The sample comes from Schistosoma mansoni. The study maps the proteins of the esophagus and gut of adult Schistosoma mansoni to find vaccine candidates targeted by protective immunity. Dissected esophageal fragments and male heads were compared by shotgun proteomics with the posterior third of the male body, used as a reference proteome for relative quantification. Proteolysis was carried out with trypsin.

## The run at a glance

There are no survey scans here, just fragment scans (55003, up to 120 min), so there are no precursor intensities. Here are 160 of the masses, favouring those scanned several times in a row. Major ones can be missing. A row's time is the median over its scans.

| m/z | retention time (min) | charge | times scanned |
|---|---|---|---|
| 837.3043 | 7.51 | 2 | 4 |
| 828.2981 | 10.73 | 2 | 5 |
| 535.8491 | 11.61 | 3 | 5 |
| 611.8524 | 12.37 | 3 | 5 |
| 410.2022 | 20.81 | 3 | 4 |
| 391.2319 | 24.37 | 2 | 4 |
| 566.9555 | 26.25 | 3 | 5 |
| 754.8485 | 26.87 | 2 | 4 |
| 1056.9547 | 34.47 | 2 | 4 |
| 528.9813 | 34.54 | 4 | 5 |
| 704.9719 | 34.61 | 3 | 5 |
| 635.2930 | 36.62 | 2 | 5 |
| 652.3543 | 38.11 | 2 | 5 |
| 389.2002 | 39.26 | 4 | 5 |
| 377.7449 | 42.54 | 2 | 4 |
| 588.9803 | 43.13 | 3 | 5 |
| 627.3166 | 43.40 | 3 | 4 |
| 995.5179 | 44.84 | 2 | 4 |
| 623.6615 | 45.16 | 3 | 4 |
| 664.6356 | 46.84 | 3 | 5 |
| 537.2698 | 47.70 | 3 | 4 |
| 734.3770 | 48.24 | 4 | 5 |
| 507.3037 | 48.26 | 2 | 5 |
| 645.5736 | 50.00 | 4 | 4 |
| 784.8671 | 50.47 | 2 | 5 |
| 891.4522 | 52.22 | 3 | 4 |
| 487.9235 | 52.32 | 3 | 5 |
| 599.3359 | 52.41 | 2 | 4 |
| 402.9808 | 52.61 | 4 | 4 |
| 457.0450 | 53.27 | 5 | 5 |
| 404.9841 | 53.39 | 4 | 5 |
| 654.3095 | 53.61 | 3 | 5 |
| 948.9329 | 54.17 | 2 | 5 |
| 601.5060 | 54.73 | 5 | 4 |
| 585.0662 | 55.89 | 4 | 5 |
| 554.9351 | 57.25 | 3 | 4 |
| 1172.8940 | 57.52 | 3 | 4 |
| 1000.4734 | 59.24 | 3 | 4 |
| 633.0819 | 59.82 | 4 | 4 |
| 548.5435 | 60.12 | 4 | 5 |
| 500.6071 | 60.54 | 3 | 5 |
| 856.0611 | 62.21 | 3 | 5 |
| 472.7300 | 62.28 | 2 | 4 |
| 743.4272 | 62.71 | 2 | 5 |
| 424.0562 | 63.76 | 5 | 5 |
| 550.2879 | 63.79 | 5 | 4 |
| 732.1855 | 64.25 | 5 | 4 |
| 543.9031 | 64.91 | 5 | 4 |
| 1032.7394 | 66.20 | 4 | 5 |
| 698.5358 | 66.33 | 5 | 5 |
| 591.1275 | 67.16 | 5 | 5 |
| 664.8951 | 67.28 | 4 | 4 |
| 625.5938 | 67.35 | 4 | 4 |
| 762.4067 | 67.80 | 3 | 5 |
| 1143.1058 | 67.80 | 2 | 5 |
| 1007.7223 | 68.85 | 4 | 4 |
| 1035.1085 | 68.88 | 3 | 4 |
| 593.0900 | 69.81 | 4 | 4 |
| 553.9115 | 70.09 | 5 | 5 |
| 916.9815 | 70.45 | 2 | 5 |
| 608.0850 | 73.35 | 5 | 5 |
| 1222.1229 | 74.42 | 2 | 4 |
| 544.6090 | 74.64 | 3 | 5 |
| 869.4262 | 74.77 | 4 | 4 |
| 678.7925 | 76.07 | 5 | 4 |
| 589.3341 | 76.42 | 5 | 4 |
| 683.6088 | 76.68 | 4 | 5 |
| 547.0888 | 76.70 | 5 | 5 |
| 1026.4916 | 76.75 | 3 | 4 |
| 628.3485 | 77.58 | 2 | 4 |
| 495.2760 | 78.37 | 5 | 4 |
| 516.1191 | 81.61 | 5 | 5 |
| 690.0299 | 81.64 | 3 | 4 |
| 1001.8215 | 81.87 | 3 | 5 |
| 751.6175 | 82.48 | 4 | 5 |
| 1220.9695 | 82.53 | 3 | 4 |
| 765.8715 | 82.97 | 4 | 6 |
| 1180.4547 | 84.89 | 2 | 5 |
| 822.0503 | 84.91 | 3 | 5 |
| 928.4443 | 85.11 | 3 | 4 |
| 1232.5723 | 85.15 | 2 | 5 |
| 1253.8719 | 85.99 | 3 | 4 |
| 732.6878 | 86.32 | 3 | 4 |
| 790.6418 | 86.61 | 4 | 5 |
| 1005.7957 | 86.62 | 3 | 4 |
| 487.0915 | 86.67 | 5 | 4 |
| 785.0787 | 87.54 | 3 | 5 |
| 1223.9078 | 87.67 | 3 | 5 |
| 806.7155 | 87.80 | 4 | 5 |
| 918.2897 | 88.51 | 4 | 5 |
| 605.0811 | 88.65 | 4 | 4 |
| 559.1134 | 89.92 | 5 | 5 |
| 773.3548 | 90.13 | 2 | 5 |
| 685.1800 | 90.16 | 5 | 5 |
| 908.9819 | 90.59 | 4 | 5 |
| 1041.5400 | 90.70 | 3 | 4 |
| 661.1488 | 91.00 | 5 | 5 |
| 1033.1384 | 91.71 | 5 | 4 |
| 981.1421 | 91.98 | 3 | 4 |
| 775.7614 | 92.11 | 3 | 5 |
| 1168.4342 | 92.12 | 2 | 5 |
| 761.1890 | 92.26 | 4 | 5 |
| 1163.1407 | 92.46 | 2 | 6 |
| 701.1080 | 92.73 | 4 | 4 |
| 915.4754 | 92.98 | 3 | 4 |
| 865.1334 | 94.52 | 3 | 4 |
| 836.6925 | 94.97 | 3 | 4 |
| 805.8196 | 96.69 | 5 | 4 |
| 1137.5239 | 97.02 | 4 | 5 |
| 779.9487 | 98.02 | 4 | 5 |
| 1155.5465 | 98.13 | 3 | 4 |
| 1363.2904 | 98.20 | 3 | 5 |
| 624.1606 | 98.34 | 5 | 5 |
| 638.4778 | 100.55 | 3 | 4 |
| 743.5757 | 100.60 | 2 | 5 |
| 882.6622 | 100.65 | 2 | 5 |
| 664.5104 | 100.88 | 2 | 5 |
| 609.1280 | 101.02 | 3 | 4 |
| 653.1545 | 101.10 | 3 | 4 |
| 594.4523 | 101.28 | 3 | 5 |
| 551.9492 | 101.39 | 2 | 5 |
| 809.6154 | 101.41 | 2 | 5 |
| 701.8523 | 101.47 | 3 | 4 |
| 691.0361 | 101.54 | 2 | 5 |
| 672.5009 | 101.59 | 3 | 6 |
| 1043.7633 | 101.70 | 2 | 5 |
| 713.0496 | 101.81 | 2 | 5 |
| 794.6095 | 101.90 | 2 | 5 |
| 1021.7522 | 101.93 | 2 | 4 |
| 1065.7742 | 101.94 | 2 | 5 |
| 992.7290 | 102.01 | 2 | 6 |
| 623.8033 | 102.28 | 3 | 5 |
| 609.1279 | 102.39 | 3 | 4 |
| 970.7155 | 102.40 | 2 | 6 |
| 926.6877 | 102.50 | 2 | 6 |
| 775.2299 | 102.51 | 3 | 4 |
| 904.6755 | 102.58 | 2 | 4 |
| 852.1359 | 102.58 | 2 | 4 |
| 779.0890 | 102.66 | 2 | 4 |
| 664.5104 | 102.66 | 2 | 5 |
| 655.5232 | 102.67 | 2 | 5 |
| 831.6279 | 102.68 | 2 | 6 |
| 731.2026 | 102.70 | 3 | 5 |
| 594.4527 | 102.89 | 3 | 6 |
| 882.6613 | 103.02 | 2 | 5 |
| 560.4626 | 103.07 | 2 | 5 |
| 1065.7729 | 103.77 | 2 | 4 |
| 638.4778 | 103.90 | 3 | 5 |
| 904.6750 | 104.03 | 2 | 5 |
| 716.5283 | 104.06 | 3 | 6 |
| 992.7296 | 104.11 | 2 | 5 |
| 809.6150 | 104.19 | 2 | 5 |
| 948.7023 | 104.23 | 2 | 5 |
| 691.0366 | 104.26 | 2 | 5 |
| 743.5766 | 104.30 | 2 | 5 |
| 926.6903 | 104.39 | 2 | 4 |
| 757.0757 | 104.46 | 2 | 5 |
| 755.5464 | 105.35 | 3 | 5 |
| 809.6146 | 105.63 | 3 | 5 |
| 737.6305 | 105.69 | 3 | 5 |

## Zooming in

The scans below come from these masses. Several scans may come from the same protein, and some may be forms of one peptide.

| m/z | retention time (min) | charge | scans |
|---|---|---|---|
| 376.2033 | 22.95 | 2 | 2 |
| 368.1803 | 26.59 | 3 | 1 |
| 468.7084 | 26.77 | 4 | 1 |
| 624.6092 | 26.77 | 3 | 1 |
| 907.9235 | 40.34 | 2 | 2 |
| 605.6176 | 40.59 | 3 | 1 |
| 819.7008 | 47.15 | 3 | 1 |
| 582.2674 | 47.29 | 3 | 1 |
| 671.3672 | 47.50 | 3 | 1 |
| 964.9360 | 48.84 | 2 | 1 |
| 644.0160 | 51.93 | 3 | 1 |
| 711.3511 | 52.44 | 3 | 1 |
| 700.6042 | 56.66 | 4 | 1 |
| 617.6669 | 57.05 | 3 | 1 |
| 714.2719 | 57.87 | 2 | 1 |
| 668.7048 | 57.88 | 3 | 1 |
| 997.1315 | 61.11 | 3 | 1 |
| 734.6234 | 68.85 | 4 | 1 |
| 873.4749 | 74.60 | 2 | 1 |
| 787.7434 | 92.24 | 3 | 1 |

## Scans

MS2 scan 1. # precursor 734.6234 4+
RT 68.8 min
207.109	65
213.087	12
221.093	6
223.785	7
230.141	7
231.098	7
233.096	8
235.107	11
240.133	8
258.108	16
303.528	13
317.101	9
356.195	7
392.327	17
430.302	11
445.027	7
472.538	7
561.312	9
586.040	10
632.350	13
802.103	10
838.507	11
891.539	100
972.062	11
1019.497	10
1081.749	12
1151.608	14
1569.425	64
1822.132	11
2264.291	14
Leading candidate: AYGEAIKEIDYETVTTMEPQHVVAIK (60%)
Protein: Guanine nucleotide-binding protein subunit alpha (G4V734), if the peptide is right
Peak annotations:
a2 207.109
b2 235.107
int. GEA 258.108
y4 430.302
int. PQHVV 561.312
int. PQHVVA 632.350
y8 891.539
y10 1151.608

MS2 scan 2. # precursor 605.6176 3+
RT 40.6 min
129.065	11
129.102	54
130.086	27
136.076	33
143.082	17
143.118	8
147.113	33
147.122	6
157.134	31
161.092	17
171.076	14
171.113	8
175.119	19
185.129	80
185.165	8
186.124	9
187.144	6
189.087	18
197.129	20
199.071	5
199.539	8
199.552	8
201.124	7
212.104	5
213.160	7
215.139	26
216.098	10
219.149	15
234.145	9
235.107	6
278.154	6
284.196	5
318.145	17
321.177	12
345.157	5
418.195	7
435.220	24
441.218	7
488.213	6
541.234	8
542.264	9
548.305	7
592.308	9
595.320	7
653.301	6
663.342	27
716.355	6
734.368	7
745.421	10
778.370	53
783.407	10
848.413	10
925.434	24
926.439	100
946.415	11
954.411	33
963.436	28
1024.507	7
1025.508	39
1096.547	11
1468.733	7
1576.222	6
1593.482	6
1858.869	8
Leading candidate: STFSTAGSLDNEGLNSSK (99%)
Protein: Sugar nucleotide epimerase related (A0A3Q0KQB7)
Peak annotations:
y1-H2O 129.102
y1-NH3 130.086
y1 147.113
y3++ 161.092
b2-H2O 171.076
b2 189.087
int. AGS 216.098
y2 234.145
b3-H2O 318.145
y3 321.177
y4-NH3 418.195
y4 435.220
y5 548.305
y7-H2O 716.355
y7 734.368
y8 848.413
y9-NH3 946.415
y9 963.436
Another precursor seems to contribute: IAVFDATNTTR, 2+, precursor 604.82. Ions: y1 175.119, b2 185.129, b3 284.196, y5 592.308, y6 663.342, y7 778.370, y8 925.434, y9 1024.507

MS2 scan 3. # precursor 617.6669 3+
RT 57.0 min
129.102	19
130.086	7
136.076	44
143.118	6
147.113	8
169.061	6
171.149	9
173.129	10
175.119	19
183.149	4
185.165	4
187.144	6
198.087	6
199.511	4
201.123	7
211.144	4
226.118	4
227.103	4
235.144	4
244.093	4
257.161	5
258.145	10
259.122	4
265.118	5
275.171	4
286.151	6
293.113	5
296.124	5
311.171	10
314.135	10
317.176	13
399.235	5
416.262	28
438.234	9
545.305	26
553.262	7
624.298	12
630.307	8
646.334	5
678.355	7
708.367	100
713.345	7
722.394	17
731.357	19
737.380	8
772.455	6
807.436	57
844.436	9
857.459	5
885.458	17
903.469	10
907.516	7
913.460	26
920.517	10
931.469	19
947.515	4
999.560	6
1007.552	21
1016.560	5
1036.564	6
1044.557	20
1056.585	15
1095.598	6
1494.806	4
Leading candidate: KLESGDTLSLVYELQR (99%)
Protein: Sugar nucleotide epimerase related (A0A3Q0KQB7)
Peak annotations:
imm(Y) 136.076
int. LS-CO 173.129
y1 175.119
int. LS 201.123
b5++ 258.145
int. YE-CO 265.118
y2-NH3 286.151
int. YE 293.113
y3-NH3 399.235
y3 416.262
y4 545.305
b6 630.307
y5 708.367
b7-H2O 713.345
b7 731.357
y6 807.436
b8 844.436
b9-H2O 913.460
y7 920.517
b9 931.469
y8 1007.552
a10 1016.560
b10 1044.557

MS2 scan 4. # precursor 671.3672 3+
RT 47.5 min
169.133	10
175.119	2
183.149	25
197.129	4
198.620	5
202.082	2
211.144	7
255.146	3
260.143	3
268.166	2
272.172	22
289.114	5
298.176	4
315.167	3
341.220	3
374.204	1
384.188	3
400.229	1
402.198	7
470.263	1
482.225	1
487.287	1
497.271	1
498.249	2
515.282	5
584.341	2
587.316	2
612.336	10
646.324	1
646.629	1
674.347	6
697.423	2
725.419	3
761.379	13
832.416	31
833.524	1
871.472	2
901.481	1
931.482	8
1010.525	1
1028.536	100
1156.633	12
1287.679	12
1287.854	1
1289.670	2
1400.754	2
Leading candidate: PLSSNLLMKPVASSSVEPR (99%)
Protein: L-lactate dehydrogenase (G4VQZ4)
Peak annotations:
int. PV-CO 169.133
y1 175.119
a2 183.149
int. PV 197.129
int. SN 202.082
b2 211.144
y2-NH3 255.146
int. MK 260.143
int. PVA 268.166
y2 272.172
int. SSN 289.114
b3 298.176
int. SNL 315.167
int. NLL 341.220
y3-NH3 384.188
int. LSSN 402.198
b5-NH3 482.225
a6 584.341
y5 587.316
b6 612.336
y6 674.347
a7 697.423
b7 725.419
y7 761.379
y8 832.416
y17++ 901.481
y9 931.482
y10-H2O 1010.525
y10 1028.536
y11 1156.633
y12 1287.679
y13 1400.754

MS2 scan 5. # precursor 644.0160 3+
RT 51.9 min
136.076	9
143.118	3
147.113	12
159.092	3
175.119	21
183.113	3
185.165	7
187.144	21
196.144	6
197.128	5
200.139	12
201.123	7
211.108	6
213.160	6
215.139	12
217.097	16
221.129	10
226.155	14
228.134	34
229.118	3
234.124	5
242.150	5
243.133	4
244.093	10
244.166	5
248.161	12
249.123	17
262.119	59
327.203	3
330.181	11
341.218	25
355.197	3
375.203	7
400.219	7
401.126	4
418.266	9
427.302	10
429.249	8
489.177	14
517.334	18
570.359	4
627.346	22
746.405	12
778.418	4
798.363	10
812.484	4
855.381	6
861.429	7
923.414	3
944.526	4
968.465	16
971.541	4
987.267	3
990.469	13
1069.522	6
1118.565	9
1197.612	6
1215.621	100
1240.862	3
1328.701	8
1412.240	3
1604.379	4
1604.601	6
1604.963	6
Leading candidate: FNIVQLPKEDNDVGLTK (99%)
Protein: Polypyrimidine tract binding protein, putative (A0A3Q0KMW9)
Peak annotations:
y1 147.113
int. IV-CO 185.165
int. LT-CO 187.144
int. LT-H2O 197.128
int. NI-CO 200.139
y4-NH3++ 201.123
int. IV 213.160
int. LT 215.139
int. PK 226.155
int. NI 228.134
a2 234.124
int. QL 242.150
y2 248.161
b2 262.119
int. NIV 327.203
int. IVQ 341.218
int. PKE 355.197
b3 375.203
y4 418.266
y5 517.334
y7 746.405
y14++ 778.418
y8 861.429
y9 990.469
y10 1118.565
y11-H2O 1197.612
y11 1215.621
y12 1328.701

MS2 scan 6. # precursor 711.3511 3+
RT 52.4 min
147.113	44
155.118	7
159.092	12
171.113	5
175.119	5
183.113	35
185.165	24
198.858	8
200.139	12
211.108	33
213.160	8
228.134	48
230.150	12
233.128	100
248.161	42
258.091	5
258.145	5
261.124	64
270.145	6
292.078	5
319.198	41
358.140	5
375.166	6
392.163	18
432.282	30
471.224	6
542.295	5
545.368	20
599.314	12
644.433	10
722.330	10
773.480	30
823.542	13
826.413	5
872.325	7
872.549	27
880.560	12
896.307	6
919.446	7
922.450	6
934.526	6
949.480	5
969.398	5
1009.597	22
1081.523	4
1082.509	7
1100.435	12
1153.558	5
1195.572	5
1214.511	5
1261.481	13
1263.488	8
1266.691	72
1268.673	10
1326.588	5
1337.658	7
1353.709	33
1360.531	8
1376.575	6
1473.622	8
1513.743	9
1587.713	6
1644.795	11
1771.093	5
Leading candidate: INPYMC[Carbamidomethyl]SPC[Carbamidomethyl]HVEVILATK (99%)
Protein: Large ribosomal subunit protein uL22 (G4VMA5)
Peak annotations:
y1 147.113
int. VI-CO 185.165
a2 200.139
b2-NH3 211.108
int. VI 213.160
b2 228.134
y2-H2O 230.150
int. PY-CO 233.128
y2 248.161
int. PC[Carbamidomethyl] 258.091
int. PY 261.124
int. MC[Carbamidomethyl] 292.078
y3 319.198
int. NPY 375.166
int. PYM 392.163
y4 432.282
b4-NH3 471.224
y5 545.368
y6 644.433
int. PC[Carbamidomethyl]HVEV 722.330
y7 773.480
y8 872.549
y9 1009.597
y11 1266.691
y12 1353.709
y13 1513.743
y14 1644.795

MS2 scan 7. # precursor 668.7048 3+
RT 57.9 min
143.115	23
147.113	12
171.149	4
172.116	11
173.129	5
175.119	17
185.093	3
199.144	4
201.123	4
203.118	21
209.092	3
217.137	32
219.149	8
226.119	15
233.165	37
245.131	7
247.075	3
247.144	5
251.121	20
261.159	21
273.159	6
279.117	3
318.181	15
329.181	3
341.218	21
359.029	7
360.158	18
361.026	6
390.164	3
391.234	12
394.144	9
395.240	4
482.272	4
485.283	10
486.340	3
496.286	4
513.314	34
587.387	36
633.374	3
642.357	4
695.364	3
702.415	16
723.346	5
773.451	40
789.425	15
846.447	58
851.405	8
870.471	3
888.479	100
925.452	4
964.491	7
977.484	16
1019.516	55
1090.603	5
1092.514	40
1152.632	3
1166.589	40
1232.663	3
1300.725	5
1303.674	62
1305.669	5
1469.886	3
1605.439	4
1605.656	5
Leading candidate: IFVVNKPEILQC[Carbamidomethyl]TAPFK (90%)
Protein: Sugar nucleotide epimerase related (A0A3Q0KQB7)
Peak annotations:
y1 147.113
a2 233.165
b2 261.159
y5-H2O++ 273.159
y3 391.234
y6 723.346
y7 851.405
y8 964.491
y11 1303.674

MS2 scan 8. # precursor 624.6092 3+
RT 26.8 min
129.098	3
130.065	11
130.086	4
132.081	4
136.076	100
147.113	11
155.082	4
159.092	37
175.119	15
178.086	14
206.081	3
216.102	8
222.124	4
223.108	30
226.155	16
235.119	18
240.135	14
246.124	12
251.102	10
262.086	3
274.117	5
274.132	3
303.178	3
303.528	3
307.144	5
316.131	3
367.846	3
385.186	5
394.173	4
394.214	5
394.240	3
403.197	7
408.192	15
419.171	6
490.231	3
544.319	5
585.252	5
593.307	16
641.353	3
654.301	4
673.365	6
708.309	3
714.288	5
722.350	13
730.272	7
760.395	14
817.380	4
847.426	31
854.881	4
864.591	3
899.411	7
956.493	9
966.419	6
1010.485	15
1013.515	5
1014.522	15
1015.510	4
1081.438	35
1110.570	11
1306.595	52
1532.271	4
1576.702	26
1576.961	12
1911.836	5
Leading candidate: YSWEPKDEDEGKTC[Carbamidomethyl]K (99%)
Protein: Large ribosomal subunit protein uL22 (G4VMA5)
Peak annotations:
y1-NH3 130.086
imm(Y) 136.076
y1 147.113
imm(W) 159.092
a2 223.108
int. PK 226.155
int. SW-CO 246.124
b2 251.102
int. TC[Carbamidomethyl] 262.086
int. SW 274.117
y2 307.144
int. WE 316.131
y3 408.192
b3-H2O 419.171
int. PKDED 585.252
y5 593.307
y6 722.350
y14++ 854.881
y8 966.419
y9 1081.438
y11 1306.595

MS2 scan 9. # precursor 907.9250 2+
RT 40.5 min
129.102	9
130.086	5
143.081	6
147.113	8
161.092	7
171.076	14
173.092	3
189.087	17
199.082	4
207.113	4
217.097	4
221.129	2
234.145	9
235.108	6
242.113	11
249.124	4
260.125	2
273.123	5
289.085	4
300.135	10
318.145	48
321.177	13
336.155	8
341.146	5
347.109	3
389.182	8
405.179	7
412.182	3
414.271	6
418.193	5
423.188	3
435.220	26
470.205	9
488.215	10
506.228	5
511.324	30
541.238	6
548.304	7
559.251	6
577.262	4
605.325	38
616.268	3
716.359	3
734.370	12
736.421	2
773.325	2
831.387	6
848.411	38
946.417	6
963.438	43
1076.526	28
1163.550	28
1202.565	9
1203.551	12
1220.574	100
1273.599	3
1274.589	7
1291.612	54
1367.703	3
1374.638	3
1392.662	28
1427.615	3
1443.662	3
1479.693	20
The same neutral mass as scan 2, at another charge and at about the same time. The peaks in common include that scan's y1, y2, y3, y4, y5, y7, y8 and y9.
Leading candidate: STFSTAGSLDNEGLNSSK (99%)
Protein: Sugar nucleotide epimerase related (A0A3Q0KQB7)
Peak annotations:
y1-H2O 129.102
y1-NH3 130.086
y1 147.113
a2 161.092
b2-H2O 171.076
int. TA 173.092
b2 189.087
int. FS-CO 207.113
int. FS-H2O 217.097
int. TF-CO 221.129
y2 234.145
int. FS 235.108
int. STA-H2O 242.113
int. TF 249.124
int. STA 260.125
b3-H2O 318.145
y3 321.177
b3 336.155
b4-H2O 405.179
y4-NH3 418.193
b4 423.188
y4 435.220
b5-H2O 506.228
y5 548.304
b6-H2O 577.262
y6 605.325
y7-H2O 716.359
y7 734.370
y8-NH3 831.387
y8 848.411
y9-NH3 946.417
y9 963.438
y10 1076.526
y11 1163.550
y12-H2O 1202.565
y12-NH3 1203.551
y12 1220.574
y13-H2O 1273.599
y13-NH3 1274.589
y13 1291.612
y14-H2O 1374.638
y14 1392.662
y15 1479.693

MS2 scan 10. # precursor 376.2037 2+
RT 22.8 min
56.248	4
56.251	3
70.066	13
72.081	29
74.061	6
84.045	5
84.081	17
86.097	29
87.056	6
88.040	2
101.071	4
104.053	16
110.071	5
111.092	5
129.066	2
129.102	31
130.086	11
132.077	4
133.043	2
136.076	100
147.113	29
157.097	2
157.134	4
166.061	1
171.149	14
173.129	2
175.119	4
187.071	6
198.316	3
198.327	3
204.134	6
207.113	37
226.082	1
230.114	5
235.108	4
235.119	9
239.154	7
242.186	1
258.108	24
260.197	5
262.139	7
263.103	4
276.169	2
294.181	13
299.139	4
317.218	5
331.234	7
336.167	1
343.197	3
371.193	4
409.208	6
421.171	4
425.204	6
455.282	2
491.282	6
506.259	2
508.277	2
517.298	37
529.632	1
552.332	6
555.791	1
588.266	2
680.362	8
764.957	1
Leading candidate: AYGEAIK (98%)
Protein: Guanine nucleotide-binding protein subunit alpha (G4V734)
Peak annotations:
imm(E-H2O) 84.045
imm(K-NH3) 84.081
imm(L/I) 86.097
y1-H2O 129.102
y1-NH3 130.086
imm(Y) 136.076
y1 147.113
int. GE 187.071
a2 207.113
b2 235.108
y2-H2O 242.186
int. GEA 258.108
y2 260.197
y3 331.234
int. GEAI 371.193
b4 421.171
y5 517.298
y6 680.362

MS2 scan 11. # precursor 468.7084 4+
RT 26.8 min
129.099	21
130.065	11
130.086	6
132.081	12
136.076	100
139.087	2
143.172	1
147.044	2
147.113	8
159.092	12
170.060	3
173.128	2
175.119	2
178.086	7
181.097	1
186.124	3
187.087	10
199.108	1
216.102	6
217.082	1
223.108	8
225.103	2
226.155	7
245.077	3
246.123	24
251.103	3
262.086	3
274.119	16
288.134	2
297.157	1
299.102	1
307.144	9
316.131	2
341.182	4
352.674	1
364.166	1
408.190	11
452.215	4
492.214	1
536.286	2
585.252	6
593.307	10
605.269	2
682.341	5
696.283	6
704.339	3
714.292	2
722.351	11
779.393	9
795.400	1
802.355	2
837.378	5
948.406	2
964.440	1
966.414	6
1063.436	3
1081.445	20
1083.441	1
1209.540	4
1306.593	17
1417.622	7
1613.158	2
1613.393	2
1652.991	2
Same neutral mass as scan 8, in a different charge state and at about the same time. Recurring here: that scan's y1, y2, y3, y5, y6, y8, y9 and y11.
Leading candidate: YSWEPKDEDEGKTC[Carbamidomethyl]K (99%)
Protein: Large ribosomal subunit protein uL22 (G4VMA5)
Peak annotations:
y1-NH3 130.086
imm(Y) 136.076
y1 147.113
imm(W) 159.092
int. GK 186.124
int. DE-CO 217.082
a2 223.108
int. PK 226.155
int. DE 245.077
int. SW-CO 246.123
b2 251.103
int. TC[Carbamidomethyl] 262.086
int. SW 274.119
int. WE-CO 288.134
y5++ 297.157
y2 307.144
int. WE 316.131
int. PKD 341.182
y6-H2O++ 352.674
y3 408.190
y4 536.286
int. PKDED 585.252
y5 593.307
y10++ 605.269
y6-H2O 704.339
int. PKDEDE 714.292
y6 722.351
y13-H2O++ 802.355
y7 837.378
y8-H2O 948.406
y8 966.414
y9-H2O 1063.436
y9 1081.445
y10 1209.540
y11 1306.593
y12-H2O 1417.622

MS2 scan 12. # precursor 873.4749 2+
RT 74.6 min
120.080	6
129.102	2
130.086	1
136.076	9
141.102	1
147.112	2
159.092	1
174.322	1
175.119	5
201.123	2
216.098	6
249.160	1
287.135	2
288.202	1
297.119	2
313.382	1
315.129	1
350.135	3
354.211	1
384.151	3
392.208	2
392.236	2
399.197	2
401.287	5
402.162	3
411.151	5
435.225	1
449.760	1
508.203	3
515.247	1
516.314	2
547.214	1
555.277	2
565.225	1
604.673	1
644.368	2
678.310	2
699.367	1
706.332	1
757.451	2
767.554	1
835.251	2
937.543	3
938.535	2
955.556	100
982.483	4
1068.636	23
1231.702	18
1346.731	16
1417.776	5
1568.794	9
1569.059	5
Leading candidate: ISQADYLPTLQDILR (99%)
Protein: Guanine nucleotide-binding protein subunit alpha (G4V734)
Peak annotations:
imm(Y) 136.076
y1 175.119
b2 201.123
int. SQ 216.098
int. SQA 287.135
y2 288.202
int. QAD 315.129
int. ADY 350.135
y3 401.287
int. SQAD 402.162
b5 515.247
y4 516.314
int. PTLQD 555.277
y5 644.368
b6 678.310
y6 757.451
y8-H2O 937.543
y8-NH3 938.535
y8 955.556
y9 1068.636
y10 1231.702
y11 1346.731
y12 1417.776

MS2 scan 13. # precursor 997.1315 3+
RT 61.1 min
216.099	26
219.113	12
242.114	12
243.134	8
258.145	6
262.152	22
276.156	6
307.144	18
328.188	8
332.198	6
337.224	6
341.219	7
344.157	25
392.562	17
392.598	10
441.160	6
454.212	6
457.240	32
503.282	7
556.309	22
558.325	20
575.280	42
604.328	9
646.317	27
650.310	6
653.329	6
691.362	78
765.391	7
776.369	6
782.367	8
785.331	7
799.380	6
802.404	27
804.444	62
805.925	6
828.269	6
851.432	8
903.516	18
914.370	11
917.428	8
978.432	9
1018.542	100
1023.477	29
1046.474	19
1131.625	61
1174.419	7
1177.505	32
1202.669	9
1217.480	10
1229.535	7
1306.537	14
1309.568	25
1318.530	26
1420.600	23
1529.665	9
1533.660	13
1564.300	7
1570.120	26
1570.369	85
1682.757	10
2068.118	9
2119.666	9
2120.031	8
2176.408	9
Leading candidate: SQQLVNEDVDEGEDDNAIDVISTQVEK (99%)
Protein: Putative 50s ribosomal protein L1 (G4VLH1)
Peak annotations:
b2 216.099
y2-H2O 258.145
y2 276.156
int. IDV 328.188
int. QLV 341.219
b3 344.157
b4 457.240
y4 503.282
b5 556.309
y5 604.328
b6-NH3 653.329
y6 691.362
b7-NH3 782.367
y7 804.444
y8 903.516
y9 1018.542
y10 1131.625
y11 1202.669

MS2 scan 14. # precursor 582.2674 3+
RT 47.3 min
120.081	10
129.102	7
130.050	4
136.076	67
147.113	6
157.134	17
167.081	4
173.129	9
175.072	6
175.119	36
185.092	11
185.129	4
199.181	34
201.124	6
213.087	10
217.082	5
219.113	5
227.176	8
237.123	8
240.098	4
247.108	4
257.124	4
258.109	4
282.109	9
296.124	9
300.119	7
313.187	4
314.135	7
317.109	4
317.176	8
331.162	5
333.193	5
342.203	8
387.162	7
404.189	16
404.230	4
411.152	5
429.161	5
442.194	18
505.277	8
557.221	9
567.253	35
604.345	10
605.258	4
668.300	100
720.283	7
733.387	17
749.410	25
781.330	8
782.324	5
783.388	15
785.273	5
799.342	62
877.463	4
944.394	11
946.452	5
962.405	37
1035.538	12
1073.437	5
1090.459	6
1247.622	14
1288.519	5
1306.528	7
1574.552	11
Leading candidate: IIDPSEQYMTYNDR (99%)
Protein: Putative four and A half lim domains (A0A3Q0KCF3)
Peak annotations:
imm(Y) 136.076
int. PS-H2O 167.081
y1 175.119
int. PS 185.092
a2 199.181
int. DP 213.087
int. SE 217.082
b2 227.176
int. EQ-H2O 240.098
int. EQ 258.109
int. DPS-H2O 282.109
int. PSE-H2O 296.124
int. DPS 300.119
int. PSE 314.135
b3 342.203
y3-NH3 387.162
y3 404.189
int. DPSE 429.161
int. PSEQ 442.194
y4 567.253
int. PSEQY 605.258
y5 668.300
y6-H2O 781.330
b7 783.388
y6 799.342
y7-H2O 944.394
b8 946.452
y7 962.405
y8-NH3 1073.437
y8 1090.459
y10-H2O 1288.519
y10 1306.528
Another precursor seems to contribute: AISLNPDSAQPYKWR, 3+, precursor 582.64. Ions: b2 185.129, y5 749.410, y6 877.463, y8 1035.538, y10 1247.622

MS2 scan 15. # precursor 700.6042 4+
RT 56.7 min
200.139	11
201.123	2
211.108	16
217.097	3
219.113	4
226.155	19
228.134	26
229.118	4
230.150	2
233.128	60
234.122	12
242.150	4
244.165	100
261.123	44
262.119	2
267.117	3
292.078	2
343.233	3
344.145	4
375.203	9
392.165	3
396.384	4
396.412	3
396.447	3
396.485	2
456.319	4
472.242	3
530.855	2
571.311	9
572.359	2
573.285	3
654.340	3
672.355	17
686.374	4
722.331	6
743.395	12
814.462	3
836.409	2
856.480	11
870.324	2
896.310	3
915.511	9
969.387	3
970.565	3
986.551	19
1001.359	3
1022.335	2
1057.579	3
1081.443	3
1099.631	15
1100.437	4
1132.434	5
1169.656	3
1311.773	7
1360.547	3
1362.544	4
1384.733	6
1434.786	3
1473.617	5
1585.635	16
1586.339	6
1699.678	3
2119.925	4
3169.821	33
Compared with scan 6, the neutral mass is about 667.36 Da heavier. Recurring here: that scan's b2. Shifted by that mass: scan 6's y1 to 814.462 (y7 here), y2 to 915.511 (y8 here), y3 to 986.551 (y9 here), y4 to 1099.631 (y10 here), y6 to 1311.773 (y12 here).
Leading candidate: INPYMC[Carbamidomethyl]SPC[Carbamidomethyl]HVEVILATKDDIVPK (90%)
Protein: Large ribosomal subunit protein uL22 (G4VMA5)
Peak annotations:
a2 200.139
b2-NH3 211.108
y2-H2O 226.155
b2 228.134
y2 244.165
y3 343.233
int. DDI 344.145
int. PYM 392.165
y4 456.319
int. KDDI 472.242
y6 686.374
int. PC[Carbamidomethyl]HVEV 722.331
y7 814.462
y8 915.511
y9 986.551
y10 1099.631
y12 1311.773

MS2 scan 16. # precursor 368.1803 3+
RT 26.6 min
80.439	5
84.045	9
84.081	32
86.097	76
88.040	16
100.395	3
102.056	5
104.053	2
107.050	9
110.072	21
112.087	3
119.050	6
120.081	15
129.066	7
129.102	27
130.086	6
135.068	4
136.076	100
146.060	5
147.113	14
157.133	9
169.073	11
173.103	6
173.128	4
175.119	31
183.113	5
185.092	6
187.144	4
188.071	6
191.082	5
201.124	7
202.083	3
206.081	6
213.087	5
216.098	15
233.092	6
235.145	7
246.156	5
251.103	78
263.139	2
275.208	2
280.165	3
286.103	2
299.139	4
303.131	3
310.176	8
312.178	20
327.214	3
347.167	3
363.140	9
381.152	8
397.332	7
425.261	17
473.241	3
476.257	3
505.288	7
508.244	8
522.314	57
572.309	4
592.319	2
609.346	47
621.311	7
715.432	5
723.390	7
Leading candidate: DYTNSPLHR (99%)
Protein: Polypyrimidine tract binding protein, putative (A0A3Q0KMW9)
Peak annotations:
imm(L/I) 86.097
a1 88.040
imm(H) 110.072
imm(R-NH3) 112.087
imm(Y) 136.076
y1 175.119
int. SP 185.092
int. NS 202.083
int. TN 216.098
a2 251.103
int. TNS 303.131
y2 312.178
y3 425.261
y4-NH3 505.288
y4 522.314
y5-NH3 592.319
y5 609.346
y6 723.390

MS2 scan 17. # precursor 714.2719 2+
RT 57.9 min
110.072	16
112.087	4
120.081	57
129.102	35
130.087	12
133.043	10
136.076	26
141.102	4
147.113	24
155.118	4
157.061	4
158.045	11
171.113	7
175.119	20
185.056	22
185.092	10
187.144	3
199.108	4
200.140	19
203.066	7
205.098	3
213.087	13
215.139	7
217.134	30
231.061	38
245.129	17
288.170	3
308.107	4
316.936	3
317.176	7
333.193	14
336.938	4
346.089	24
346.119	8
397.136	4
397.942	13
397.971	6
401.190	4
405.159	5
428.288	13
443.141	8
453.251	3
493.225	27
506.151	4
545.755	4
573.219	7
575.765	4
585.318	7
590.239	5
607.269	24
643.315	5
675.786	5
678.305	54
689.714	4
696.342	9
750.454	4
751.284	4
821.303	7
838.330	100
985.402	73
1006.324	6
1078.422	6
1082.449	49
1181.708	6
Leading candidate: N[Deamidated]DDPFC[Carbamidomethyl]ANC[Carbamidomethyl]WK (99%)
Protein: Putative four and A half lim domains (A0A3Q0KCF3)
Peak annotations:
imm(F) 120.081
y1-H2O 129.102
y1-NH3 130.087
imm(C(cam)) 133.043
y1 147.113
int. DP-CO 185.092
a2 203.066
int. DP 213.087
int. PF-CO 217.134
b2 231.061
int. PF 245.129
int. FC[Carbamidomethyl] 308.107
y2 333.193
b3 346.089
int. C[Carbamidomethyl]AN 346.119
int. PFC[Carbamidomethyl] 405.159
b4 443.141
y3 493.225
int. C[Carbamidomethyl]ANC[Carbamidomethyl] 506.151
y4-NH3 590.239
y4 607.269
y5 678.305
y6-NH3 821.303
y6 838.330
y7 985.402
y8 1082.449

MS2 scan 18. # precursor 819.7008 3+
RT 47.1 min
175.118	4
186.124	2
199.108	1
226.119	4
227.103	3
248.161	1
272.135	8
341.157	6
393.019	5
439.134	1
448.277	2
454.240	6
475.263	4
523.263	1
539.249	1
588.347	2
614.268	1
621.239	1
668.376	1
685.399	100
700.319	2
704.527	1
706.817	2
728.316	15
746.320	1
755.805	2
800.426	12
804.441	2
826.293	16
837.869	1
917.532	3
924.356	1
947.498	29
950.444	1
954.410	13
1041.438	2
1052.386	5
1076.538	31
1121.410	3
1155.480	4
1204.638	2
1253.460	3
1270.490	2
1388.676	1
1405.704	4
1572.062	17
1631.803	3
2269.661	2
Leading candidate: RDS[Phospho]IC[Carbamidomethyl]NPESNKEFDPLSNVR (99%)
Protein: Sugar nucleotide epimerase related (A0A3Q0KQB7)
Peak annotations:
y1 175.118
int. PE-CO 199.108
int. PE 227.103
b2 272.135
b3-H3PO4 341.157
b3 439.134
b4-H3PO4 454.240
y4 475.263
y5 588.347
b5-H3PO4 614.268
y6-NH3 668.376
y6 685.399
b12-H3PO4++ 706.817
b6-H3PO4 728.316
b12++ 755.805
y7 800.426
b6 826.293
b14-H3PO4++ 837.869
y8 947.498
b8-H3PO4 954.410
b9-H3PO4 1041.438
b8 1052.386
y9 1076.538
b9-H2O 1121.410
b10-H3PO4 1155.480
y10 1204.638
b10 1253.460
y12-NH3 1388.676
y12 1405.704
y14 1631.803

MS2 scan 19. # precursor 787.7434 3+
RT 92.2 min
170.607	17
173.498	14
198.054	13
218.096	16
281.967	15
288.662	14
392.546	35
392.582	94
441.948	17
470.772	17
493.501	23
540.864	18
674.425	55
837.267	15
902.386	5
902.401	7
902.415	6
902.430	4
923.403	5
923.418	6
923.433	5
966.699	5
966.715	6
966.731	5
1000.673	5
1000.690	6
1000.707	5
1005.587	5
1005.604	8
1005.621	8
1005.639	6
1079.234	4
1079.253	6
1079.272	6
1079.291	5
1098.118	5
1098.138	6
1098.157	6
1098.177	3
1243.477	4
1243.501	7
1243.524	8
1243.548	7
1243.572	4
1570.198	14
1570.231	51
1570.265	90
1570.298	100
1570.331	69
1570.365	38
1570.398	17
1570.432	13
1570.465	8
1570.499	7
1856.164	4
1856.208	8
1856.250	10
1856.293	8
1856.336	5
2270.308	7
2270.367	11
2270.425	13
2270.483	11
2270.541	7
Leading candidate: NMPGDATENEIALFAIPFGLLK (60%)
Protein: Polypyrimidine tract binding protein, putative (A0A3Q0KMW9), if the peptide is right
Peak annotations:
a2 218.096
y6 674.425
y9 1005.621
b12 1243.524

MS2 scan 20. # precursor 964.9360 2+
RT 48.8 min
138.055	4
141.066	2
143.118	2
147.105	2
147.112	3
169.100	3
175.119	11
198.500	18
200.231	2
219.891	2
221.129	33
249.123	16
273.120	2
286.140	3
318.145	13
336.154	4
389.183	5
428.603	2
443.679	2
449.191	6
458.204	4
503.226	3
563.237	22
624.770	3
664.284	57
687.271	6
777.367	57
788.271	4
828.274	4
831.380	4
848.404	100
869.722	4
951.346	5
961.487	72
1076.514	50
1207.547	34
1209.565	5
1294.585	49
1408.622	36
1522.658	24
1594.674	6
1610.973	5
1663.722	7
Leading candidate: TFSANNSMDIALTNC[Carbamidomethyl]NR (99%)
Protein: Sugar nucleotide epimerase related (A0A3Q0KQB7)
Peak annotations:
y1 175.119
a2 221.129
b2 249.123
int. SAN 273.120
b3-H2O 318.145
b3 336.154
b4-H2O 389.183
y3 449.191
b5-H2O 503.226
y4 563.237
y5 664.284
y6 777.367
y7-NH3 831.380
y7 848.404
b9-NH3 951.346
y8 961.487
y9 1076.514
y10 1207.547
y11 1294.585
y12 1408.622
y13 1522.658
y15-NH3 1663.722

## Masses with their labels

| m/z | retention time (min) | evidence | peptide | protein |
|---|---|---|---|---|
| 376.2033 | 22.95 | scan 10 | AYGEAIK | Guanine nucleotide-binding protein subunit alpha (G4V734) |
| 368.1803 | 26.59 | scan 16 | DYTNSPLHR | Polypyrimidine tract binding protein, putative (A0A3Q0KMW9) |
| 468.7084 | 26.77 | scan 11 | YSWEPKDEDEGKTC[Carbamidomethyl]K | Large ribosomal subunit protein uL22 (G4VMA5) |
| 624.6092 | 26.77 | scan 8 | YSWEPKDEDEGKTC[Carbamidomethyl]K | Large ribosomal subunit protein uL22 (G4VMA5) |
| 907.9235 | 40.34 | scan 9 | STFSTAGSLDNEGLNSSK | Sugar nucleotide epimerase related (A0A3Q0KQB7) |
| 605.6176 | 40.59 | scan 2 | STFSTAGSLDNEGLNSSK | Sugar nucleotide epimerase related (A0A3Q0KQB7) |
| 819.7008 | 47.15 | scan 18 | RDS[Phospho]IC[Carbamidomethyl]NPESNKEFDPLSNVR | Sugar nucleotide epimerase related (A0A3Q0KQB7) |
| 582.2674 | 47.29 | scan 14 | IIDPSEQYMTYNDR | Putative four and A half lim domains (A0A3Q0KCF3) |
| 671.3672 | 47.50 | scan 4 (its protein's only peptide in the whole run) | PLSSNLLMKPVASSSVEPR | L-lactate dehydrogenase (G4VQZ4) (rests on one peptide) |
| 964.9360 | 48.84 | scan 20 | TFSANNSMDIALTNC[Carbamidomethyl]NR | Sugar nucleotide epimerase related (A0A3Q0KQB7) |
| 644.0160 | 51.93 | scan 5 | FNIVQLPKEDNDVGLTK | Polypyrimidine tract binding protein, putative (A0A3Q0KMW9) |
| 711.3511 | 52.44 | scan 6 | INPYMC[Carbamidomethyl]SPC[Carbamidomethyl]HVEVILATK | Large ribosomal subunit protein uL22 (G4VMA5) |
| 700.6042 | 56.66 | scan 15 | INPYMC[Carbamidomethyl]SPC[Carbamidomethyl]HVEVILATKDDIVPK | Large ribosomal subunit protein uL22 (G4VMA5) |
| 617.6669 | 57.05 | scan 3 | KLESGDTLSLVYELQR | Sugar nucleotide epimerase related (A0A3Q0KQB7) |
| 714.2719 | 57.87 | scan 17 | N[Deamidated]DDPFC[Carbamidomethyl]ANC[Carbamidomethyl]WK | Putative four and A half lim domains (A0A3Q0KCF3) |
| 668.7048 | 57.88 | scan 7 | IFVVNKPEILQC[Carbamidomethyl]TAPFK | Sugar nucleotide epimerase related (A0A3Q0KQB7) |
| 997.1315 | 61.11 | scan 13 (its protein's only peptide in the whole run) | SQQLVNEDVDEGEDDNAIDVISTQVEK | Putative 50s ribosomal protein L1 (G4VLH1) (rests on one peptide) |
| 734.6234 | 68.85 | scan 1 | AYGEAIKEIDYETVTTMEPQHVVAIK (uncertain) | Guanine nucleotide-binding protein subunit alpha (G4V734), if the peptide is right |
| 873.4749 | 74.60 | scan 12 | ISQADYLPTLQDILR | Guanine nucleotide-binding protein subunit alpha (G4V734) |
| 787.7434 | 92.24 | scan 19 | NMPGDATENEIALFAIPFGLLK (uncertain) | Polypyrimidine tract binding protein, putative (A0A3Q0KMW9), if the peptide is right |

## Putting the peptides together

- Scans 2, 3, 7, 9, 18 and 20: 5 peptides of Sugar nucleotide epimerase related (A0A3Q0KQB7). These scans cover residues 84-100, 109-124, 139-155, 162-181 and 219-236 of its 512 residues.
- Scans 5 and 16: 2 peptides of Polypyrimidine tract binding protein, putative (A0A3Q0KMW9). These scans cover residues 484-509 of its 603 residues. Scan 19 may belong here too.
- Scans 6, 8, 11 and 15: 3 peptides of Large ribosomal subunit protein uL22 (G4VMA5). These scans cover residues 4-18 and 141-164 of its 193 residues.
- Scans 10 and 12: 2 peptides of Guanine nucleotide-binding protein subunit alpha (G4V734). These scans cover residues 102-108 and 161-175 of its 353 residues. Scan 1 may belong here too.
- Scans 14 and 17: 2 peptides of Putative four and A half lim domains (A0A3Q0KCF3). These scans cover residues 49-59 and 72-85 of its 119 residues.